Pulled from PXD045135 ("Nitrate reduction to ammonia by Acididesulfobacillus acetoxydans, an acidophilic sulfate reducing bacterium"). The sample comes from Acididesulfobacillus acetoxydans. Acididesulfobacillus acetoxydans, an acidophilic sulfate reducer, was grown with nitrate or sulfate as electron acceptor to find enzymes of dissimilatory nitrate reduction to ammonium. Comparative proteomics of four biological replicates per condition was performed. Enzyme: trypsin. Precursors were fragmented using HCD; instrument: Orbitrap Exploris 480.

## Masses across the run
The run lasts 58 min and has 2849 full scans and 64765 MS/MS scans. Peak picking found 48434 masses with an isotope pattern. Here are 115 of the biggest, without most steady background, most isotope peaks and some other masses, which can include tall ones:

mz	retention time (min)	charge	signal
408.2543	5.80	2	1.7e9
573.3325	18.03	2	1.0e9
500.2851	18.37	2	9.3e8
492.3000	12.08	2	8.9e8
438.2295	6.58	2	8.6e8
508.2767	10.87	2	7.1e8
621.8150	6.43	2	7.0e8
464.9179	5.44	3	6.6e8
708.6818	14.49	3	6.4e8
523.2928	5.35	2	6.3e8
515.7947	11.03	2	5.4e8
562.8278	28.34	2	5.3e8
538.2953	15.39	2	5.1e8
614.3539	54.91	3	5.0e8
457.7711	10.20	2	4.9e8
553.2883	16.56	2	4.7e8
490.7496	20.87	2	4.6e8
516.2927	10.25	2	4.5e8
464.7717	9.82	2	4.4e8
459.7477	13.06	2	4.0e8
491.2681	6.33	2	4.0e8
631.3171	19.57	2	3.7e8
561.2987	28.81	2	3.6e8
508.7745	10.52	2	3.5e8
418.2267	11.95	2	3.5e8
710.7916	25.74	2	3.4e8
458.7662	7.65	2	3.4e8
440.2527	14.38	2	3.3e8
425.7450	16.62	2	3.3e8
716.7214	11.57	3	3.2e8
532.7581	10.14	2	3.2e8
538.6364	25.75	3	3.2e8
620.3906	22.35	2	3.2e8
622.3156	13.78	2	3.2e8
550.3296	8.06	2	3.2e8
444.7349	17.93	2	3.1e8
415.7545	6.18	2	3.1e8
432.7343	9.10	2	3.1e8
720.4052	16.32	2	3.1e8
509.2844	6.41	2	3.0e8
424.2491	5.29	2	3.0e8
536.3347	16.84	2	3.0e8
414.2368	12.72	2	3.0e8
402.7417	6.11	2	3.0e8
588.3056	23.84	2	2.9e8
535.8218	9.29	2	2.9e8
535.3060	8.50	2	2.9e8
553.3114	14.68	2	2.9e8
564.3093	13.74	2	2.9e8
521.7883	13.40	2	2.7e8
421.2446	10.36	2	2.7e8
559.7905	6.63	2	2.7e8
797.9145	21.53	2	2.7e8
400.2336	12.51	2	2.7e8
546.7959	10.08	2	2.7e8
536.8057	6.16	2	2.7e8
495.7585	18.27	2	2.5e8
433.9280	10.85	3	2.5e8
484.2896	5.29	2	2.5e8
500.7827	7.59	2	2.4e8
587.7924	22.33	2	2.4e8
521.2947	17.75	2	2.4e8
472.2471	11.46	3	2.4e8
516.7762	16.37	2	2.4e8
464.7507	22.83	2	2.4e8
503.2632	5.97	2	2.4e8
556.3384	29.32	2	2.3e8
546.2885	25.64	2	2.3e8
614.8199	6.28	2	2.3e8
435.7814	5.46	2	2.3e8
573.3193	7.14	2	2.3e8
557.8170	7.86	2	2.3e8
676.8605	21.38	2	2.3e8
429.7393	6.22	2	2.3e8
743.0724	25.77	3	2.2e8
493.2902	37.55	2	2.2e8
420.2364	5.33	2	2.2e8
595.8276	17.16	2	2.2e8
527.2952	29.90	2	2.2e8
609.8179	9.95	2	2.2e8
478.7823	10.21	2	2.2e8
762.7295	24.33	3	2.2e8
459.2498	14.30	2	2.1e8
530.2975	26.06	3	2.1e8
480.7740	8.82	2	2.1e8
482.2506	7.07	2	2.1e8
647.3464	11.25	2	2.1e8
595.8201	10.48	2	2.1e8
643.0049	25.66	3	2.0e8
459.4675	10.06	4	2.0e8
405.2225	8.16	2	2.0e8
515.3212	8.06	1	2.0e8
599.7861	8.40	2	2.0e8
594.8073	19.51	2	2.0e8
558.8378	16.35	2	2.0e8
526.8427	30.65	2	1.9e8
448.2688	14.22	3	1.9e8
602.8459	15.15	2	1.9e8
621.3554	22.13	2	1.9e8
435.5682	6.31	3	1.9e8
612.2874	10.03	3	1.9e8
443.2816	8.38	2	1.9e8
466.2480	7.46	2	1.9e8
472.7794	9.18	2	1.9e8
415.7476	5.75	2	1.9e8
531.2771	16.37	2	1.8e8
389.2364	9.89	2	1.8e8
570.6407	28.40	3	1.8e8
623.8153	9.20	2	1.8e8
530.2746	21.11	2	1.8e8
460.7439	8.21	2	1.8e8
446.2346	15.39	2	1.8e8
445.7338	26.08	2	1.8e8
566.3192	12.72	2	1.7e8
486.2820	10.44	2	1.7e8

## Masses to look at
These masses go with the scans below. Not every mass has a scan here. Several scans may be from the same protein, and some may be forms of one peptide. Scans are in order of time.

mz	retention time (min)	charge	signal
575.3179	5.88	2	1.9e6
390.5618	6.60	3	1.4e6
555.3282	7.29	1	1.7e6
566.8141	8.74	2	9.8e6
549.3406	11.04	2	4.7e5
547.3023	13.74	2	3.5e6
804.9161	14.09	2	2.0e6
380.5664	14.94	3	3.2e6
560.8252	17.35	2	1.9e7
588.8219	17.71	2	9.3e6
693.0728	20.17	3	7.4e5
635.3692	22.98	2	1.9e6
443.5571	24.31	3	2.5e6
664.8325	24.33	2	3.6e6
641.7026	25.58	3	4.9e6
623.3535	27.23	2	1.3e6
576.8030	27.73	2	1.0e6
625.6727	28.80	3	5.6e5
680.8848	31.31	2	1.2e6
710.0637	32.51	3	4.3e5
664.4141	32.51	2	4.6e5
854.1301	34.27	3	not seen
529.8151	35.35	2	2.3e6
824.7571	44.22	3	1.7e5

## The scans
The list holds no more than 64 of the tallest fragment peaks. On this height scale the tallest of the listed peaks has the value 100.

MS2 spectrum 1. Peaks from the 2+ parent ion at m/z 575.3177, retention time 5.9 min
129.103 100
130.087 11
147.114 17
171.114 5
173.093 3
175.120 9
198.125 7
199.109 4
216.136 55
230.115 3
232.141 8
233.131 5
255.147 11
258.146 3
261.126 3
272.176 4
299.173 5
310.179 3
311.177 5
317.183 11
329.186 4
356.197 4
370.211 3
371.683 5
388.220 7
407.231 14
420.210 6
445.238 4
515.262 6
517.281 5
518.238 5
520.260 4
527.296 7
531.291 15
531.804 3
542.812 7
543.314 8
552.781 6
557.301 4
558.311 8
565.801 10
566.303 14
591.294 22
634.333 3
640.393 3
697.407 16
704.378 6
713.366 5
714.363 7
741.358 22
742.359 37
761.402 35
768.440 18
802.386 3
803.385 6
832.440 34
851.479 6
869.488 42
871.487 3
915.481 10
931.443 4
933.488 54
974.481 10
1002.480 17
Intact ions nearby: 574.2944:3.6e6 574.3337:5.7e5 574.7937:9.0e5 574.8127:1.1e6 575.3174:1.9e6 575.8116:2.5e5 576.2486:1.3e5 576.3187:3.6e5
Peak labels: y1 = 175.120, y2 = 272.176, y4 = 520.260, y5 = 591.294, y6 = 704.378, y7 = 761.402, y8 = 832.440, y9 = 933.488, y10 2+ = 531.291, b2 = 216.136, b3 = 317.183, b4 = 388.220, b5 = 445.238, y2-NH3 = 255.147, y3-NH3 = 356.197, y5-CH4SO = 527.296, y7-CH4SO = 697.407, y8-CH4SO = 768.440, y9-CH4SO = 869.488, y9-H2O = 915.481, b2-H2O = 198.125, b2-NH3 = 199.109, b3-H2O = 299.173, b4-H2O = 370.211, precursor-CH4SO 2+ = 542.812, precursor-H2O 2+ = 565.801, precursor-NH3 2+ = 566.303, int. GI = 171.114, int. TA = 173.093, int. TAG = 230.115, precursor-CH4SO 2+ isotope = 543.314
Top candidate: SKTAGIAM(+15.99)TPR isolated at M+1
Est. probability: 0.90
Lower-ranked matches: -

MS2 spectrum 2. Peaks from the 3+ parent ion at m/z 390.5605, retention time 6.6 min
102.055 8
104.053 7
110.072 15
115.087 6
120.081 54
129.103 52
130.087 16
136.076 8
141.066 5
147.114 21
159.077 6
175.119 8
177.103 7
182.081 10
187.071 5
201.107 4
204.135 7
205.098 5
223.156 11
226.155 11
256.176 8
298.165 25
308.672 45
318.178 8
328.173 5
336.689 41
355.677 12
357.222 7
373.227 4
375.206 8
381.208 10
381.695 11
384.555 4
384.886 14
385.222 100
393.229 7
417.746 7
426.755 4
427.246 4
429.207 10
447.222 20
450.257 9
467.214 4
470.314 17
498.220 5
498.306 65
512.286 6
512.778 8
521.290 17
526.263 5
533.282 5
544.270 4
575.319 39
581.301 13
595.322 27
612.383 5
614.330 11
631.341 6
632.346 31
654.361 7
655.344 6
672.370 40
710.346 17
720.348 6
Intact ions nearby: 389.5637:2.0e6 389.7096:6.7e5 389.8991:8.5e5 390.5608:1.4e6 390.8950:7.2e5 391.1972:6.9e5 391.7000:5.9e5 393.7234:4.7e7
Peak labels: y1 = 147.114, y2 = 204.135, y3 = 318.178, y4 = 447.222, y5 = 575.319, y6 = 672.370, y6 2+ = 336.689, y7 2+ = 393.229, b2 = 256.176, b3 = 385.222, b4 = 498.306, b7 2+ = 426.755, b9 2+ = 512.286, y1-H2O = 129.103, y1-NH3 = 130.087, y4-H2O = 429.207, y6-H2O = 654.361, y6-NH3 = 655.344, y6-NH3 2+ = 328.173, b7-H2O 2+ = 417.746, a3 = 357.222, precursor-H2O 3+ = 384.555, precursor-NH3 3+ = 384.886, int. PK = 226.155, int. PKENG = 526.263, imm. E = 102.055
Top candidate: RVEIPKENGK
Est. probability: 0.99
Lower-ranked matches: -

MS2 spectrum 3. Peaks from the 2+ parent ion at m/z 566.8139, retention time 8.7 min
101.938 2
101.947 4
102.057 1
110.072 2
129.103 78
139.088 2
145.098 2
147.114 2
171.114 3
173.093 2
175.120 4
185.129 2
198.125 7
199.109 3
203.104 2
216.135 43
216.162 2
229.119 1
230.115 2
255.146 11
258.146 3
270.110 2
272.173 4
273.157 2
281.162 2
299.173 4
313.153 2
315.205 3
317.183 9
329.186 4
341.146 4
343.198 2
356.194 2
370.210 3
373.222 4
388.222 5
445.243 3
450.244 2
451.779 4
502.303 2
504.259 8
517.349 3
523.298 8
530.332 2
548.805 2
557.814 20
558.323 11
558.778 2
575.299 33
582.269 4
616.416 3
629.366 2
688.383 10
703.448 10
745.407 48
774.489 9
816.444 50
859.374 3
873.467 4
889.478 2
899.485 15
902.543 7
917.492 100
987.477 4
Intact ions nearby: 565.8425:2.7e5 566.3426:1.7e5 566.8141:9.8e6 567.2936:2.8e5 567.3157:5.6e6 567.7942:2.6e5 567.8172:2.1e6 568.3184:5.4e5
Peak labels: y1 = 175.120, y2 = 272.173, y3 = 373.222, y4 = 504.259, y5 = 575.299, y6 = 688.383, y7 = 745.407, y8 = 816.444, y9 = 917.492, y10 2+ = 523.298, b2 = 216.135, b3 = 317.183, b4 = 388.222, b5 = 445.243, b6 = 558.323, b7 = 629.366, y2-NH3 = 255.146, y3-NH3 = 356.194, y9-H2O = 899.485, y9-H2O 2+ = 450.244, b2-H2O = 198.125, b2-NH3 = 199.109, b3-H2O = 299.173, b4-H2O = 370.210, a6 = 530.332, precursor-H2O 2+ = 557.814, int. TA-CO = 145.098, int. GI = 171.114, int. TA = 173.093, int. IA = 185.129, int. TAG = 230.115, int. TAGI = 343.198
Top candidate: SKTAGIAMTPR
Est. probability: 0.99
Lower-ranked matches: -
Likely also present: ETGAASVTLKR (2+), giving y4 = 517.349, y5 = 616.416, y6 = 703.448, y7 = 774.489, y9 = 902.543

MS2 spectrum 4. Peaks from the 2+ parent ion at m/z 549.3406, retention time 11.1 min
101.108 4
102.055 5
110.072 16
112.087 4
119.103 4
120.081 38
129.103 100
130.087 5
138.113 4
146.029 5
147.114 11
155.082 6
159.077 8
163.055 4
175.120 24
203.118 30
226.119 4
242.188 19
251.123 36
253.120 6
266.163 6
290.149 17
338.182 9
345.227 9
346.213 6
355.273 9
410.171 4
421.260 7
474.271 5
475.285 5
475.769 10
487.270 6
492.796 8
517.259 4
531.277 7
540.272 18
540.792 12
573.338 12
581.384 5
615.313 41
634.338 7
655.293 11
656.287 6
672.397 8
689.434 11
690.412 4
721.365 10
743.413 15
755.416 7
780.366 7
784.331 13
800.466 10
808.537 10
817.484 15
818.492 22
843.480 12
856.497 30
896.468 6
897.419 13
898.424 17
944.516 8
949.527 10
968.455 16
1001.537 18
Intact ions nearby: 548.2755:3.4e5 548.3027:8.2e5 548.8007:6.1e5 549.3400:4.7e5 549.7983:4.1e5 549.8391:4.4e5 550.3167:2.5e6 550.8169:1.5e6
Peak labels: y1 = 175.120, y2 = 290.149, y8 = 856.497, b2 = 242.188, b8 = 808.537, a1 = 101.108, imm. R-NH3 = 112.087
Top candidate: KLGIPTVVDR
Est. probability: 0.30
Lower-ranked matches: KLIGPTVVDR (prob. 0.05)

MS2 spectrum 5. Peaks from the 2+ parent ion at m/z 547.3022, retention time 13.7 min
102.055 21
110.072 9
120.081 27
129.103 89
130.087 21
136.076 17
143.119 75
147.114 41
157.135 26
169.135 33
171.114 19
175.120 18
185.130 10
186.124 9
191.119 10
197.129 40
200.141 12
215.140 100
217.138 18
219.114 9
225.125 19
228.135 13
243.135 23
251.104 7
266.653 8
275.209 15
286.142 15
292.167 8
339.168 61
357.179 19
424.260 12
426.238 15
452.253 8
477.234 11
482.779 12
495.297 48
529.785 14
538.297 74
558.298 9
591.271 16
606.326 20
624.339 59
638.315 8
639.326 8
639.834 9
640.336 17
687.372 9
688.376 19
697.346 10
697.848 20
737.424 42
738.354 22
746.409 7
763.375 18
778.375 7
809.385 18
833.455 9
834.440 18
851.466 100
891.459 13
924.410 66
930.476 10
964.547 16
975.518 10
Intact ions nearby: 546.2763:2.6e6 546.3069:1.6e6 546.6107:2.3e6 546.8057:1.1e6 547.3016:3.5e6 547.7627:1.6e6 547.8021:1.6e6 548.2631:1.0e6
Peak labels: y1 = 147.114, y2 = 275.209, y4 = 495.297, y5 = 624.339, y6 = 737.424, y7 = 851.466, y7 2+ = 426.238, y8 = 964.547, y8 2+ = 482.779, b2 = 243.135, b3 = 357.179, y1-H2O = 129.103, y1-NH3 = 130.087, y5-H2O = 606.326, y7-H2O = 833.455, y7-NH3 = 834.440, b2-H2O = 225.125, b3-H2O = 339.168, b4-H2O = 452.253, b6-H2O = 638.315, a1 = 102.055, a2 = 215.140, precursor-H2O 2+ = 538.297, int. LN-CO = 200.141, int. LN = 228.135, int. YK = 292.167, imm. Y = 136.076
Top candidate: ELNLEGYKK
Est. probability: 0.99
Lower-ranked matches: -
Likely also present: GIDAFNSQDK (2+), giving b2 = 171.114, b3 = 286.142, y4 = 477.234, y7 = 809.385, y8 = 924.410

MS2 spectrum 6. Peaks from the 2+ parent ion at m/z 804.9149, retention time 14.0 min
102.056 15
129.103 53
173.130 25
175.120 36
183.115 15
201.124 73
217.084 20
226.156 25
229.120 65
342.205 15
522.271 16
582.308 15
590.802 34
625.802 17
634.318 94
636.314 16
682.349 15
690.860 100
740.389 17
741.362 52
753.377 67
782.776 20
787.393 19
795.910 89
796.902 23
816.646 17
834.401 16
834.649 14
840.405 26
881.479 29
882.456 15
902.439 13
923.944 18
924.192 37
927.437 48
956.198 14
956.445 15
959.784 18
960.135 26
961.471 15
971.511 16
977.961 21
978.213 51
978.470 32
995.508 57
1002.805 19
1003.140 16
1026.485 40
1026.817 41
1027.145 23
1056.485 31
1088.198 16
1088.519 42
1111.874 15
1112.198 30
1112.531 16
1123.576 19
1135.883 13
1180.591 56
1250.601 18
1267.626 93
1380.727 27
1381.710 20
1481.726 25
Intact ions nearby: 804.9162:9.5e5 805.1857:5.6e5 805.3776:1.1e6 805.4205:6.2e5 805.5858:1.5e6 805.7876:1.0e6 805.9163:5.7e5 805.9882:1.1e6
Peak labels: y1 = 175.120, y4 = 582.308, y6 = 753.377, y7 = 881.479, y8 = 995.508, y9 = 1123.576, y10 = 1180.591, y10 2+ = 590.802, y11 = 1267.626, y11 2+ = 634.318, y12 = 1380.727, y12 2+ = 690.860, y13 2+ = 740.389, b2 = 229.120, b3 = 342.205, y11-NH3 = 1250.601, y11-NH3 2+ = 625.802, y12-NH3 2+ = 682.349, a1 = 102.056, a2 = 201.124, precursor-H2O 2+ = 795.910
Top candidate: EVISGQNKGNMYLR
Est. probability: 0.99
Lower-ranked matches: -
Likely also present: ISESNSAAGKAEGSGRPAEDGESAGPKPAEKESGFNAFER (5+), giving y4 = 522.271, y5 = 636.314, y7 = 840.405, y8 = 927.437, y9 = 1056.485

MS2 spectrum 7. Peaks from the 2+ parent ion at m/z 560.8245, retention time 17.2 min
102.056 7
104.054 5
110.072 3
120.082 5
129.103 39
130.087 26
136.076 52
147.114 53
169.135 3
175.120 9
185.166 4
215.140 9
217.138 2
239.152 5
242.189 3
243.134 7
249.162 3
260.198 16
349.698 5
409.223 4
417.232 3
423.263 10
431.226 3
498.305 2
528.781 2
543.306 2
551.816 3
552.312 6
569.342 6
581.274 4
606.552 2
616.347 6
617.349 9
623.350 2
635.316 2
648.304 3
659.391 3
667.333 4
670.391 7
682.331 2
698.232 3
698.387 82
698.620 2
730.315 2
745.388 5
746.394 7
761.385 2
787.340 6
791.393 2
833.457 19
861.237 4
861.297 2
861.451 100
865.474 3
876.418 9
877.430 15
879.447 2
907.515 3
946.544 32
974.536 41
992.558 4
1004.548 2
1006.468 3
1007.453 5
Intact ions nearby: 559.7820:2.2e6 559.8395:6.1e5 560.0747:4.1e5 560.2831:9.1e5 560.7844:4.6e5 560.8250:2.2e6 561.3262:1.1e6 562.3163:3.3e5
Peak labels: y1 = 147.114, y2 = 260.198, y3 = 423.263, y4 = 552.312, y5 = 623.350, y7 = 865.474, b4 = 498.305, b5 = 569.342, b6 = 698.387, b6 2+ = 349.698, b7 = 861.451, b7 2+ = 431.226, b8 = 974.536, y1-H2O = 129.103, y1-NH3 = 130.087, y2-H2O = 242.189, y8-NH3 = 1004.548, b2-NH3 = 239.152, a6 = 670.391, a7 = 833.457, a8 = 946.544, precursor-H2O 2+ = 551.816, int. EL-CO = 215.140, int. EL = 243.134, imm. E = 102.056, imm. Y = 136.076
Top candidate: VRELAEYIK
Est. probability: 0.99
Lower-ranked matches: -

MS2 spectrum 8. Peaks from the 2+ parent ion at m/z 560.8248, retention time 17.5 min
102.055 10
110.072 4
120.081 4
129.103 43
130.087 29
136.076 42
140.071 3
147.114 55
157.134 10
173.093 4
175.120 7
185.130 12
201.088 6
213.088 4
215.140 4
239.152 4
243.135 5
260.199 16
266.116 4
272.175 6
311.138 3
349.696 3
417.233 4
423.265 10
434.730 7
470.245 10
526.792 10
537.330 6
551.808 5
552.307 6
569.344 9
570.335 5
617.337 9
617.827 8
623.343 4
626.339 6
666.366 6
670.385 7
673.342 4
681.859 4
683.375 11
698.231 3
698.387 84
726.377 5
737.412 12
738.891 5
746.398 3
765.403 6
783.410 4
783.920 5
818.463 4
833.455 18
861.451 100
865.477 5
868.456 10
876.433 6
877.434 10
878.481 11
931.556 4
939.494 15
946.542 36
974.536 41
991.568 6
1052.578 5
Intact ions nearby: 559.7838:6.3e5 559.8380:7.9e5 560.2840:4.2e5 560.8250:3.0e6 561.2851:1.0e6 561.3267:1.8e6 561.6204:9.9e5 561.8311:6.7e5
The same precursor as scan 7 and at about the same time. Recurring here: scan 7's b7, b8, y1, y2, y3, y4, y5 and y7.
Peak labels: y1 = 147.114, y2 = 260.199, y3 = 423.265, y4 = 552.307, y5 = 623.343, y7 = 865.477, b5 = 569.344, b6 = 698.387, b6 2+ = 349.696, b7 = 861.451, b8 = 974.536, y1-H2O = 129.103, y1-NH3 = 130.087, b2-NH3 = 239.152, a7 = 833.455, a8 = 946.542, int. LA-CO = 157.134, int. AE-CO = 173.093, int. LA = 185.130, int. AE = 201.088, int. EL-CO = 215.140, int. EL = 243.135, imm. E = 102.055, imm. Y = 136.076
Top candidate: VRELAEYIK
Est. probability: 0.99
Lower-ranked matches: -
Likely also present: ETAEQALAMAEHKPR (3+), giving y1 = 175.120, y2 = 272.175, y4 = 537.330, y6 = 737.412, y7 = 868.456, y8 = 939.494, y9 = 1052.578

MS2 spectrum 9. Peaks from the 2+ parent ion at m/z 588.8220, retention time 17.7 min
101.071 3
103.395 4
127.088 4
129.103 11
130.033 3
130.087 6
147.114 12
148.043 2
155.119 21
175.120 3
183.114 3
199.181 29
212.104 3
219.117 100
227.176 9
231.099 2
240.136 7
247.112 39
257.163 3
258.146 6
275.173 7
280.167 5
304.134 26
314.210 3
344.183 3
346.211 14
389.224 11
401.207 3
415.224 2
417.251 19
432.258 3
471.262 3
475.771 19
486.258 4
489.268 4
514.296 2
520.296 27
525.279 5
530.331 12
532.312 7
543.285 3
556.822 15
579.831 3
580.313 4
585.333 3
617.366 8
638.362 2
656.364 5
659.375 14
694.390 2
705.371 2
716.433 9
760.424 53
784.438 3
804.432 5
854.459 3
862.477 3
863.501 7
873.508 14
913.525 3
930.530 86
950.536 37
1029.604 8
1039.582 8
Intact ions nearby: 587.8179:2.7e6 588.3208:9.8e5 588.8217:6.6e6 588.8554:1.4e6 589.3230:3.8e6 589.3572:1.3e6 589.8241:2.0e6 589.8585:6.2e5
Peak labels: y1 = 147.114, y2 = 275.173, y3 = 346.211, y4 = 417.251, y5 = 530.331, y6 = 659.375, y7 = 760.424, y8 = 873.508, y9 = 930.530, y10 = 1029.604, b2 = 247.112, b3 = 304.134, y1-H2O = 129.103, y1-NH3 = 130.087, y2-H2O = 257.163, y2-NH3 = 258.146, b2-CH4SO = 183.114, b3-CH4SO = 240.136, a2 = 219.117, precursor-CH4SO 2+ = 556.822, precursor-NH3 2+ = 580.313, int. TE = 231.099, int. ITE = 344.183, int. GITE = 401.207, imm. Q = 101.071
Top candidate: M(+15.99)VGITEIAAQK
Est. probability: 0.99
Lower-ranked matches: -
Likely also present: LISFVKENVK (2+), giving b2 = 227.176, b3 = 314.210, y4 = 489.268, y5 = 617.366, y6 = 716.433, y7 = 863.501, y8 = 950.536

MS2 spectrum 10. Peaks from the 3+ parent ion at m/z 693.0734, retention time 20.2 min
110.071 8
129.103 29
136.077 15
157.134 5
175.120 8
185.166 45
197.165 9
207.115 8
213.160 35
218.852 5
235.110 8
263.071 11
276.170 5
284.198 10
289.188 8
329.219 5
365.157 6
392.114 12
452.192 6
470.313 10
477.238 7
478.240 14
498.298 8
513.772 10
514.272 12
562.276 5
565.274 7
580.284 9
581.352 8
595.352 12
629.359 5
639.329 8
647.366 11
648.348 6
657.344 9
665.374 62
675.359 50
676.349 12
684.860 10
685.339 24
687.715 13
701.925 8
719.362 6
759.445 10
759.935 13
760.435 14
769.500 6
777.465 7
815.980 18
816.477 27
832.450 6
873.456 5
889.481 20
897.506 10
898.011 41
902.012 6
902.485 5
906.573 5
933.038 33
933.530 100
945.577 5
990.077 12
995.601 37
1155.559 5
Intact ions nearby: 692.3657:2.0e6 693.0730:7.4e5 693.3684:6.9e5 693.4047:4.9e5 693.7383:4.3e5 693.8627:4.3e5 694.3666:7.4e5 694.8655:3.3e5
Peak labels: y3 = 289.188, y9 = 945.577, y13 2+ = 701.925, y14 2+ = 759.445, y15 2+ = 815.980, y16 2+ = 897.506, y17 2+ = 933.038, b2 = 213.160, b3 = 284.198, b6 = 675.359, y1-H2O = 129.103, a2 = 185.166, imm. Y = 136.077, y15 2+ isotope = 816.477
Top candidate: VLAYLDTVEKAKSKEIAAK
Est. probability: 0.90
Lower-ranked matches: -

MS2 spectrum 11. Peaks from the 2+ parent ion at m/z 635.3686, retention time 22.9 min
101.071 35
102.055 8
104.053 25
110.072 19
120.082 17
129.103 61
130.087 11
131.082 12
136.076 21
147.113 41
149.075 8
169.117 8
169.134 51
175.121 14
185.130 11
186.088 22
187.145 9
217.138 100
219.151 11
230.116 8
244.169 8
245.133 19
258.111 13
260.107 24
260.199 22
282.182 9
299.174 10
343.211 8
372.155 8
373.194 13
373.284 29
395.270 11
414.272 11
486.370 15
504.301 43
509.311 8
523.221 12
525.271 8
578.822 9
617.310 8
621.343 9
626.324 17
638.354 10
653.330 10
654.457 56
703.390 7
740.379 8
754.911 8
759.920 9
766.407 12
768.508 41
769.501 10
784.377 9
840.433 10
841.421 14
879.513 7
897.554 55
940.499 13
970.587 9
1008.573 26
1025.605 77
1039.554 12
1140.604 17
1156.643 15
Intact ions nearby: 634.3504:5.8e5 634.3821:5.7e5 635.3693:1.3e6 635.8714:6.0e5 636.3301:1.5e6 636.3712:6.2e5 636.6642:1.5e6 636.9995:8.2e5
Peak labels: y1 = 147.113, y2 = 260.199, y3 = 373.284, y4 = 486.370, y6 = 654.457, y7 = 768.508, y8 = 897.554, y9 = 1025.605, y10 = 1156.643, y10 2+ = 578.822, b2 = 245.133, b3 = 373.194, b7 = 784.377, y1-H2O = 129.103, y1-NH3 = 130.087, y9-NH3 = 1008.573, y9-H2O 2+ = 504.301, a2 = 217.138, int. AI = 185.130, int. QE-CO = 230.116, int. QE = 258.111, int. MQ = 260.107, int. PAI = 282.182, int. QEN = 372.155, int. PAII = 395.270, imm. Q = 101.071, imm. E = 102.055, imm. M = 104.053
Top candidate: IMQENPAIIIK
Est. probability: 0.99
Lower-ranked matches: -

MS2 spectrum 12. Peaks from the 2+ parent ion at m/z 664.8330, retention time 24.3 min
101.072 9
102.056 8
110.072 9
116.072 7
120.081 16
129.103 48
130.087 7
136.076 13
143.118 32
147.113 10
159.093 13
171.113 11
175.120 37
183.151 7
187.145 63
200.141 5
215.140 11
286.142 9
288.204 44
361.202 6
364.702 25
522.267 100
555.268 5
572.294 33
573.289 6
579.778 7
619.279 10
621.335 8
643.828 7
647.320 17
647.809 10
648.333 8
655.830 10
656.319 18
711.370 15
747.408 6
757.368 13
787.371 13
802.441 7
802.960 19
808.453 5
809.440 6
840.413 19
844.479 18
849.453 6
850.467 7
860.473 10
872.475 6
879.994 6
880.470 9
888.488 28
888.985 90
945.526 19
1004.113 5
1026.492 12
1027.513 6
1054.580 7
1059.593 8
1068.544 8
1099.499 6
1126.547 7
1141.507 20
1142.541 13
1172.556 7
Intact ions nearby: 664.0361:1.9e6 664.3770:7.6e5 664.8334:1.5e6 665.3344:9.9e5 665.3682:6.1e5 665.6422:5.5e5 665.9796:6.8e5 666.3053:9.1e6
Peak labels: y1 = 175.120, y2 = 361.202, y4 = 572.294, y5 2+ = 364.702, y7 2+ = 522.267, y8 2+ = 579.778, b2 = 171.113, b3 = 286.142, b6 = 757.368, y4-NH3 = 555.268, y5-NH3 = 711.370, y6-NH3 = 840.413, y7-NH3 = 1026.492, y8-NH3 = 1141.507, a2 = 143.118, precursor-H2O 2+ = 655.830, precursor-NH3 2+ = 656.319, imm. E = 102.056, imm. W = 159.093
Top candidate: GIDWERPNWR
Est. probability: 0.99
Lower-ranked matches: -

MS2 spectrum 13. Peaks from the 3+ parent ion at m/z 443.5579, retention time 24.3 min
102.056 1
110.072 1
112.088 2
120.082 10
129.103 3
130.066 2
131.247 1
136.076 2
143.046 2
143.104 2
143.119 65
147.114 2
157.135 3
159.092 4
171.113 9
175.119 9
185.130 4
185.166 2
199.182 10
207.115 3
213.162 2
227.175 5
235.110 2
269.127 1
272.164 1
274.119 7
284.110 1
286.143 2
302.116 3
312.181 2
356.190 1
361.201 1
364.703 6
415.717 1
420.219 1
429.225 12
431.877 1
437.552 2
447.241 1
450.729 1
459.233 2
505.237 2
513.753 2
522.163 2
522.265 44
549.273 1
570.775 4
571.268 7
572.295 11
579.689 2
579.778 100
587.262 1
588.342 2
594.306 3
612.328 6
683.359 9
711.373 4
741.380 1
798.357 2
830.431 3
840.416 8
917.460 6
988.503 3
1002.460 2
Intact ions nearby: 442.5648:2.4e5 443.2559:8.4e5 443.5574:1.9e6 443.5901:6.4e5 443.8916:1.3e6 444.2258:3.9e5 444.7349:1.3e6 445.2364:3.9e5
The same neutral mass as scan 12, at another charge and at about the same time. Shared peaks include that scan's b2, b3, y1, y2, y4, y5 2+, y7 2+ and y8 2+.
Peak labels: y1 = 175.119, y2 = 361.201, y4 = 572.295, y5 2+ = 364.703, y6 2+ = 429.225, y7 2+ = 522.265, y8 2+ = 579.778, b2 = 171.113, b3 = 286.143, y5-NH3 = 711.373, y5-NH3 2+ = 356.190, y6-NH3 = 840.416, y6-H2O 2+ = 420.219, y7-NH3 2+ = 513.753, y8-H2O 2+ = 570.775, y8-NH3 2+ = 571.268, a2 = 143.119, precursor-H2O 3+ = 437.552, int. DW-CO = 274.119, int. DW = 302.116, int. DWER = 587.262, imm. E = 102.056, imm. R-NH3 = 112.088, imm. W = 159.092
Top candidate: GIDWERPNWR
Est. probability: 0.99
Lower-ranked matches: -
Likely also present: IILASFASNVHR (3+), giving b2 = 227.175, y2 = 312.181, y5 = 612.328, y6 = 683.359, y7 = 830.431, y8 = 917.460, y9 = 988.503

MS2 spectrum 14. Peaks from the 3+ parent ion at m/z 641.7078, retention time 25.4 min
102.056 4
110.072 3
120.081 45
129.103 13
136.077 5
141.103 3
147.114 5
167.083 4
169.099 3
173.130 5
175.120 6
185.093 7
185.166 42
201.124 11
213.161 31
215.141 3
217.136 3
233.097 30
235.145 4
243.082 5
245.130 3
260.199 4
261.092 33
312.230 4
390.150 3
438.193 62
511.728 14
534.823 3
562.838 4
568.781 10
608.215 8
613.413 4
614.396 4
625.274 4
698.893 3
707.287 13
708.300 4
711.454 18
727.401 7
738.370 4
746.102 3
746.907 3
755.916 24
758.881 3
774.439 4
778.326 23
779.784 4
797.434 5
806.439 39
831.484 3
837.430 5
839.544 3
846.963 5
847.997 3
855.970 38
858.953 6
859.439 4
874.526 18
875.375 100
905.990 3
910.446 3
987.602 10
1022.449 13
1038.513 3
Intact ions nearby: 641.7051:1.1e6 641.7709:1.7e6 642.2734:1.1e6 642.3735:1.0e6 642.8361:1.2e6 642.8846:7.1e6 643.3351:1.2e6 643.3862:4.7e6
Peak labels: y1 = 175.120, y6 = 614.396, y7 = 711.454, y8 = 874.526, y9 = 987.602, y10 2+ = 562.838, y14 2+ = 698.893, y15 2+ = 727.401, y16 2+ = 755.916, y17 2+ = 806.439, y18 2+ = 855.970, b2 = 213.161, b3 = 312.230, y16-H2O 2+ = 746.907, y17-H2O 2+ = 797.434, y18-H2O 2+ = 846.963, a2 = 185.166, imm. H = 110.072, imm. Y = 136.077
Top candidate: VIVTGGGTGGHIYPALAIAR
Est. probability: 0.90
Lower-ranked matches: -

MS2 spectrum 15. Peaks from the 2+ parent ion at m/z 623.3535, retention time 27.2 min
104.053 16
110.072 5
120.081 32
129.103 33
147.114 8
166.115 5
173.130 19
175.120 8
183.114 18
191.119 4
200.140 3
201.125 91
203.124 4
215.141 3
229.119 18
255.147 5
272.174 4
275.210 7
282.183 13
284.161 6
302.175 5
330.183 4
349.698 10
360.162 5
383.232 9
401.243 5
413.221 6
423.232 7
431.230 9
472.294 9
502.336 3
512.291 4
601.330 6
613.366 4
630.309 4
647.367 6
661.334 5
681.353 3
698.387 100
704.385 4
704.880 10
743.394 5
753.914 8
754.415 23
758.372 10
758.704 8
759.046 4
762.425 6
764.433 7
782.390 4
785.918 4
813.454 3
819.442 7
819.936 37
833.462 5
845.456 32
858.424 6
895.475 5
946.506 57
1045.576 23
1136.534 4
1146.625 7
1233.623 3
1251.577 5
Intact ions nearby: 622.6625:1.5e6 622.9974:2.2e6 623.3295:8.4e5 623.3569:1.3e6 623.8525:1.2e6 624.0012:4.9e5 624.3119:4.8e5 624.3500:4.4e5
Peak labels: y1 = 175.120, y2 = 272.174, y4 = 472.294, y5 = 601.330, y6 = 698.387, y6 2+ = 349.698, y7 = 845.456, y7 2+ = 423.232, y8 = 946.506, y9 = 1045.576, y10 = 1146.625, b2 = 201.125, b4 = 401.243, y2-NH3 = 255.147, b2-H2O = 183.114, b3-H2O = 282.183, b4-H2O = 383.232, a2 = 173.130, int. TVT-H2O = 284.161, int. TVT = 302.175, imm. F = 120.081
Top candidate: VTVTFPESLPR
Est. probability: 0.99
Lower-ranked matches: -
Likely also present: DLMVDRQIMFDNLKK (3+), giving y1 = 147.114, b2 = 229.119, y2 = 275.210, b3 = 360.162, y4 = 502.336, y6 = 764.433, b7 = 858.424, y7 = 895.475

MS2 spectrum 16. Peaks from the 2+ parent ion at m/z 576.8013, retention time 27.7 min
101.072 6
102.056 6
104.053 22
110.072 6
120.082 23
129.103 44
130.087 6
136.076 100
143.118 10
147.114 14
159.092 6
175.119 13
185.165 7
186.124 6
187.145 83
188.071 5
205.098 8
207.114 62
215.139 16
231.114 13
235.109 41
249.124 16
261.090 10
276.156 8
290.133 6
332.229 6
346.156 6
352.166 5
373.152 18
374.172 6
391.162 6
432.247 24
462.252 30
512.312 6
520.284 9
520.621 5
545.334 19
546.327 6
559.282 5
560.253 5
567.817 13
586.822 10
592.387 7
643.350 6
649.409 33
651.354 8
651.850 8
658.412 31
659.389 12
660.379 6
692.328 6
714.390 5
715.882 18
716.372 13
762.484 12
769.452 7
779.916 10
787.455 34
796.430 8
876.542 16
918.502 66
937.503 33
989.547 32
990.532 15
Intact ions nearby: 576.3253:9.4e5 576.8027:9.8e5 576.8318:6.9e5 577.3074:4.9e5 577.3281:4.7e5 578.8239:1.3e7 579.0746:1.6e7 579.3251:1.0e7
Peak labels: y1 = 147.114, y2 = 276.156, y4 = 432.247, y5 = 545.334, y6 = 658.412, y7 = 787.455, y8 = 918.502, y9 = 989.547, b2 = 235.109, y1-H2O = 129.103, y1-NH3 = 130.087, y7-H2O = 769.452, a2 = 207.114, int. ME = 261.090, imm. E = 102.056, imm. M = 104.053, imm. Y = 136.076
Top candidate: YAMELLGVEK
Est. probability: 0.90
Lower-ranked matches: -

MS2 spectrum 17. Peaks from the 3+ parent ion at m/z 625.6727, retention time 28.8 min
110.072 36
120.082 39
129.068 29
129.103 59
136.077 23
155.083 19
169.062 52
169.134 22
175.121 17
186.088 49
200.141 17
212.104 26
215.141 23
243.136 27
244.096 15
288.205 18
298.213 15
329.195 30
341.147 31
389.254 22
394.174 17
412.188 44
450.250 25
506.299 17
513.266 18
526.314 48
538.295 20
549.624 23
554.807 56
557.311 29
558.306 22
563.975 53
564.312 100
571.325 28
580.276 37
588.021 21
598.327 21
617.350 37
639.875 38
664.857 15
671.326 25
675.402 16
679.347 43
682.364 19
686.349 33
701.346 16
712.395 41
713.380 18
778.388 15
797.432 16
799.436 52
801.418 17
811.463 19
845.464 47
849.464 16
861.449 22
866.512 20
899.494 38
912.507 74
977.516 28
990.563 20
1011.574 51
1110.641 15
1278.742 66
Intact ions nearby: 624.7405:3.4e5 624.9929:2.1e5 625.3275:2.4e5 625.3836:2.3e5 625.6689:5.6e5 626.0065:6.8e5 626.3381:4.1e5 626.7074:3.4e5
Peak labels: y1 = 175.121, y2 = 288.205, y3 = 389.254, y4 = 526.314, y5 = 712.395, y6 = 811.463, y7 = 912.507, y8 = 1011.574, y8 2+ = 506.299, y9 = 1110.641, y11 = 1278.742, y11 2+ = 639.875, y16 2+ = 845.464, y16 3+ = 563.975, b2 = 186.088, b2-NH3 = 169.062, int. PGG = 212.104, int. GGE = 244.096, int. PGGE = 341.147, int. PGGEA = 412.188, imm. H = 110.072, y16 3+ isotope = 564.312
Top candidate: GQPGGEAPAVVTVWHTLR
Est. probability: 0.99
Lower-ranked matches: -

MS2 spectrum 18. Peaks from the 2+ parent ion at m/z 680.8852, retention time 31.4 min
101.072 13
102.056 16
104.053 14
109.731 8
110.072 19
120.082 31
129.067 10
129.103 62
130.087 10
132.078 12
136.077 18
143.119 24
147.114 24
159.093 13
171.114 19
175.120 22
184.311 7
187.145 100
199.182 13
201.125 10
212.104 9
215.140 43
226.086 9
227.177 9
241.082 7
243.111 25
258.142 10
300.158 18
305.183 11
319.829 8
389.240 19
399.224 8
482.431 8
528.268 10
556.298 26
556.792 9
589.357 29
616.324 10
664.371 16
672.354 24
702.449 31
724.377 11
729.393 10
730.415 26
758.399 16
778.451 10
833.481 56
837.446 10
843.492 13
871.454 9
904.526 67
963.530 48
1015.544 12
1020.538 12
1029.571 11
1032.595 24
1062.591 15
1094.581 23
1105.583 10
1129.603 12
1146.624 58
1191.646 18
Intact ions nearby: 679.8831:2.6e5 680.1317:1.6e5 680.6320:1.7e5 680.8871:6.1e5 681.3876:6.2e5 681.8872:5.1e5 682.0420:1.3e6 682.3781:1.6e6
Peak labels: y1 = 147.114, y3 = 389.240, y5 = 589.357, y6 = 702.449, y7 = 833.481, y8 = 904.526, y9 = 1032.595, y10 = 1146.624, b2 = 215.140, b5 = 528.268, y1-H2O = 129.103, y1-NH3 = 130.087, y2-H2O = 258.142, y9-NH3 = 1015.544, y10-NH3 = 1129.603, a2 = 187.145, precursor-NH3 2+ = 672.354, int. TV = 201.125, int. NQ = 243.111, imm. Q = 101.072, imm. E = 102.056, imm. M = 104.053
Top candidate: TLNQAMLTVLEK
Est. probability: 0.99
Lower-ranked matches: -

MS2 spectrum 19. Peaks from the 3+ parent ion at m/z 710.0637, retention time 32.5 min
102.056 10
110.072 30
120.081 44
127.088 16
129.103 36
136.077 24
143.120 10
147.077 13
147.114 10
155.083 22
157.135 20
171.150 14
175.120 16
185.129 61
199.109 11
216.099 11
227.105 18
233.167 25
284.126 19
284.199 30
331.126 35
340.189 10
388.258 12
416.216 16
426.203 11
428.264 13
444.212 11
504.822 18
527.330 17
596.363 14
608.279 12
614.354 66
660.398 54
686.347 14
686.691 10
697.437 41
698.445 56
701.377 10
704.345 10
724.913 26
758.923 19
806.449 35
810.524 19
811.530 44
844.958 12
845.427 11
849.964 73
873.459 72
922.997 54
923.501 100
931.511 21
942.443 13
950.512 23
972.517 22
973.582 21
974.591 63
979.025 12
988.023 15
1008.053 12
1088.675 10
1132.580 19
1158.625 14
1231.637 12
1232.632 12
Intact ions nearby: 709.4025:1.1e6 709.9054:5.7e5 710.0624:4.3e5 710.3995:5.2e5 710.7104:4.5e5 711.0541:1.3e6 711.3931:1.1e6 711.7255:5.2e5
Peak labels: y1 = 147.114, y3 = 388.258, y5 = 614.354, y12 2+ = 758.923, y14 2+ = 844.958, y15 2+ = 873.459, y16 2+ = 922.997, y17 2+ = 972.517, y18 2+ = 1008.053, b2 = 185.129, b3 = 284.199, b13 2+ = 701.377, b15 2+ = 806.449, y1-H2O = 129.103, a2 = 157.135, int. IPE = 340.189, imm. E = 102.056, imm. Y = 136.077, y16 2+ isotope = 923.501
Top candidate: LAVVGGDDREIYLIPELQK
Est. probability: 0.99
Lower-ranked matches: -
Likely also present: TGGDIYIGIVGPVR (2+), giving y1 = 175.120, b3 = 216.099, b4 = 331.126, y4 = 428.264, b5 = 444.212, y5 = 527.330, y7 = 697.437, y8 = 810.524

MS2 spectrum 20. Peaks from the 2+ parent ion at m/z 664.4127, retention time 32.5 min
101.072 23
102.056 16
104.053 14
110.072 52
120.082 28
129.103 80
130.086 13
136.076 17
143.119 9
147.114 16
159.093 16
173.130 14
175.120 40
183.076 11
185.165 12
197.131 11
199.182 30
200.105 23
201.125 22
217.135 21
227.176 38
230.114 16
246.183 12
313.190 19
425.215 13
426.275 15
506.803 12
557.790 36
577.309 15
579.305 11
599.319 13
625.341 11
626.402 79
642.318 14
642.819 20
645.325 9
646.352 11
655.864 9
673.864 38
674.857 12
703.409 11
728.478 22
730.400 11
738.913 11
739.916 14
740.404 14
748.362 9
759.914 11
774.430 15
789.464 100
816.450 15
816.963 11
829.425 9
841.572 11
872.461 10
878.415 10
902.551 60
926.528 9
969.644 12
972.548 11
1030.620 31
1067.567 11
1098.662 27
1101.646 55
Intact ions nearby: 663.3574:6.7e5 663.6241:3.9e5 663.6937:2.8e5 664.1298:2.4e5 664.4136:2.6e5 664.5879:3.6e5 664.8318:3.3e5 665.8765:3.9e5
Peak labels: y1 = 175.120, y5 = 626.402, y6 = 789.464, y7 = 902.551, y8 = 1030.620, y9 = 1101.646, b2 = 227.176, b4 = 426.275, a2 = 199.182, int. LAQ = 313.190, imm. Q = 101.072, imm. Y = 136.076
Top candidate: ILAQIYPQLLR
Est. probability: 0.99
Lower-ranked matches: -

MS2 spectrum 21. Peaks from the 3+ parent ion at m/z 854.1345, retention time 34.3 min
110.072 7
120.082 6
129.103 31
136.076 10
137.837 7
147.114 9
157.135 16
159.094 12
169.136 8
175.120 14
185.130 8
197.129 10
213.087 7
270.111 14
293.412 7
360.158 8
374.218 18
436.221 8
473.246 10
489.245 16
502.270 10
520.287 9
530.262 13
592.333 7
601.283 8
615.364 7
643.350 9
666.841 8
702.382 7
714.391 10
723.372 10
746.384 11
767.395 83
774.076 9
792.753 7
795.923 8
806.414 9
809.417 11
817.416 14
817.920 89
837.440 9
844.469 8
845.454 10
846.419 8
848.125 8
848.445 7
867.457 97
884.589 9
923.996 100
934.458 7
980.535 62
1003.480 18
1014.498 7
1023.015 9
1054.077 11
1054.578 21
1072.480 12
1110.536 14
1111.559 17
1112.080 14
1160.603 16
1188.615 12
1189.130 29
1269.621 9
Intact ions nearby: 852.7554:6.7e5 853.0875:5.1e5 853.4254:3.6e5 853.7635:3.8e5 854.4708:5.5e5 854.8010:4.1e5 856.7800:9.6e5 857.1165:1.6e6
Peak labels: y1 = 175.120, y3 = 374.218, y4 = 489.245, y11 = 1110.536, y15 2+ = 767.395, y16 2+ = 817.920, y17 2+ = 867.457, y18 2+ = 923.996, y19 2+ = 980.535, y20 2+ = 1054.077, y23 2+ = 1188.615, y23 3+ = 792.753, b2 = 185.130, b7 = 714.391, y16-NH3 2+ = 809.417, b5-H2O = 436.221, a2 = 157.135, precursor-H2O 3+ = 848.125, precursor-NH3 3+ = 848.445, int. PD = 213.087, int. GPD = 270.111, int. PDF = 360.158, int. PDFL = 473.246, imm. F = 120.082, y20 2+ isotope = 1054.578
Top candidate: ALGPDFLLVTPGIRPPGSAPDDQAR
Est. probability: 0.90
Lower-ranked matches: -

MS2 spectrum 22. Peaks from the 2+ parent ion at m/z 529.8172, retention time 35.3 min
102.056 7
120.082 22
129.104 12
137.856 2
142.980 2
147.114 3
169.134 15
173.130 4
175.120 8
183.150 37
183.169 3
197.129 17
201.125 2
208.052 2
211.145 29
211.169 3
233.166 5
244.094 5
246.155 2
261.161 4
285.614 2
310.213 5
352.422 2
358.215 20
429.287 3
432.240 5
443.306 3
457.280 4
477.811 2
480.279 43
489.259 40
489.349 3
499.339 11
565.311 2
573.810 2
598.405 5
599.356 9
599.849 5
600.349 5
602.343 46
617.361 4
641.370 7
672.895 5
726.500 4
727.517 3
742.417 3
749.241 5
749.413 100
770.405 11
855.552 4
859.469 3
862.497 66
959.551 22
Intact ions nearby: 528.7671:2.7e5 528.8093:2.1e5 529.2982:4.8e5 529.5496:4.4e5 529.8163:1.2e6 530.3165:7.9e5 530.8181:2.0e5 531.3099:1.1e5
Peak labels: y1 = 175.120, y2 = 246.155, y3 = 432.240, y4 = 489.259, y5 = 602.343, y6 = 749.413, y7 = 862.497, y8 = 959.551, y8 2+ = 480.279, b2 = 197.129, b3 = 310.213, b4 = 457.280, a2 = 169.134, a4 = 429.287, int. PL-CO = 183.150, int. PL = 211.145, int. LF-CO = 233.166, int. LF = 261.161, int. PLF = 358.215, imm. F = 120.082
Top candidate: VPLFIGWAR
Est. probability: 0.99
Lower-ranked matches: -

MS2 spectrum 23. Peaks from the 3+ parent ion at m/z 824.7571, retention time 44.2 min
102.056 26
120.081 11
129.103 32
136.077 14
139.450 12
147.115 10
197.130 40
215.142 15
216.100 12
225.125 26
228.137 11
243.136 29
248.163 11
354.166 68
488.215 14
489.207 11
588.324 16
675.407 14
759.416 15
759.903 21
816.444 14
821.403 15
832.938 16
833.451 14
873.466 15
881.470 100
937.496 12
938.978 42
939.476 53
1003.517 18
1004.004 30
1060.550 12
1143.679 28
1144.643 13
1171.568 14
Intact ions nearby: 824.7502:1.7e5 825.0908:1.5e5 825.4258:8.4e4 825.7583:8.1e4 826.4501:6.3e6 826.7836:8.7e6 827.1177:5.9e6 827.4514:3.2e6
Peak labels: none made
Top candidate: unknown

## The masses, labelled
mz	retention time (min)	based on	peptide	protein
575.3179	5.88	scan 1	SKTAGIAM(+15.99)TPR isolated at M+1	Conserved protein (A0A8S0WLB9)
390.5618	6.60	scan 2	RVEIPKENGK	Reverse transcriptase (RNA-dependent DNA polymerase) (A0A8S0Y399)
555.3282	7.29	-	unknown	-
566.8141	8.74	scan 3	SKTAGIAMTPR	Conserved protein (A0A8S0WLB9)
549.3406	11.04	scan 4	KLGIPTVVDR (only a guess)	Reverse transcriptase (RNA-dependent DNA polymerase) (A0A8S0Y399), if the peptide is right
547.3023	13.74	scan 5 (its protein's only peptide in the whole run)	ELNLEGYKK	Carbohydrate kinase PfkB (A0A8S0WQG7) (rests on one peptide)
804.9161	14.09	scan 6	EVISGQNKGNMYLR	FeS cluster biogenesis (A0A8S0WN96)
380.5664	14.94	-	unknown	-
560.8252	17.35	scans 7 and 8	VRELAEYIK	Conserved protein (A0A8S0WLB9)
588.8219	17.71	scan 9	M(+15.99)VGITEIAAQK	FeS cluster biogenesis (A0A8S0WN96)
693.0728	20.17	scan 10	VLAYLDTVEKAKSKEIAAK	MarR-type HTH domain (A0A8S0WW30)
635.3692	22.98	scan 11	IMQENPAIIIK	Bacterial extracellular solute-binding protein (A0A8S0WVL6)
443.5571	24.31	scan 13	GIDWERPNWR	murG
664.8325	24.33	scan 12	GIDWERPNWR	murG
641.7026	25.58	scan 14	VIVTGGGTGGHIYPALAIAR	murG
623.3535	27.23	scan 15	VTVTFPESLPR	murG
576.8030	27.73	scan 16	YAMELLGVEK	Formylmethanofuran dehydrogenase subunit E (A0A8S0XX59)
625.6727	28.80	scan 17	GQPGGEAPAVVTVWHTLR	Bacterial extracellular solute-binding protein (A0A8S0WVL6)
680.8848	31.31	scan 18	TLNQAMLTVLEK	murG
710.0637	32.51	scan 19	LAVVGGDDREIYLIPELQK	Dipicolinic acid synthetase, A subunit (A0A8S0WQB5)
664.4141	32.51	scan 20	ILAQIYPQLLR	Dipicolinic acid synthetase, A subunit (A0A8S0WQB5)
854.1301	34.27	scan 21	ALGPDFLLVTPGIRPPGSAPDDQAR	pyrF
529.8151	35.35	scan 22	VPLFIGWAR	Dipicolinic acid synthetase, A subunit (A0A8S0WQB5)
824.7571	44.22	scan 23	unknown	-

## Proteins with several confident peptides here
- Scans 1, 3, 7 and 8: 2 peptides of Conserved protein (DEACI_0590, A0A8S0WLB9). These scans cover residues 34-44 and 61-69 of its 253 residues.
- Scans 6 and 9: 2 peptides of FeS cluster biogenesis (DEACI_1807, A0A8S0WN96). These scans cover residues 1-11 and 14-27 of its 34 residues.
- Scans 11 and 17: 2 peptides of Bacterial extracellular solute-binding protein (DEACI_0318, A0A8S0WVL6). These scans cover residues 38-55 and 69-79 of its 402 residues.
- Scans 12, 13, 14, 15 and 18: 4 peptides of UDP-N-acetylglucosamine--N-acetylmuramyl-(pentapeptide) pyrophosphoryl-undecaprenol N-acetylglucosamine transferase (murG, A0A8S0W573). These scans cover residues 3-22, 141-151, 201-212 and 241-250 of its 369 residues.
- Scans 19, 20 and 22: 3 peptides of Dipicolinic acid synthetase, A subunit (DEACI_0973, A0A8S0WQB5). These scans cover residues 12-30, 101-109 and 283-293 of its 302 residues.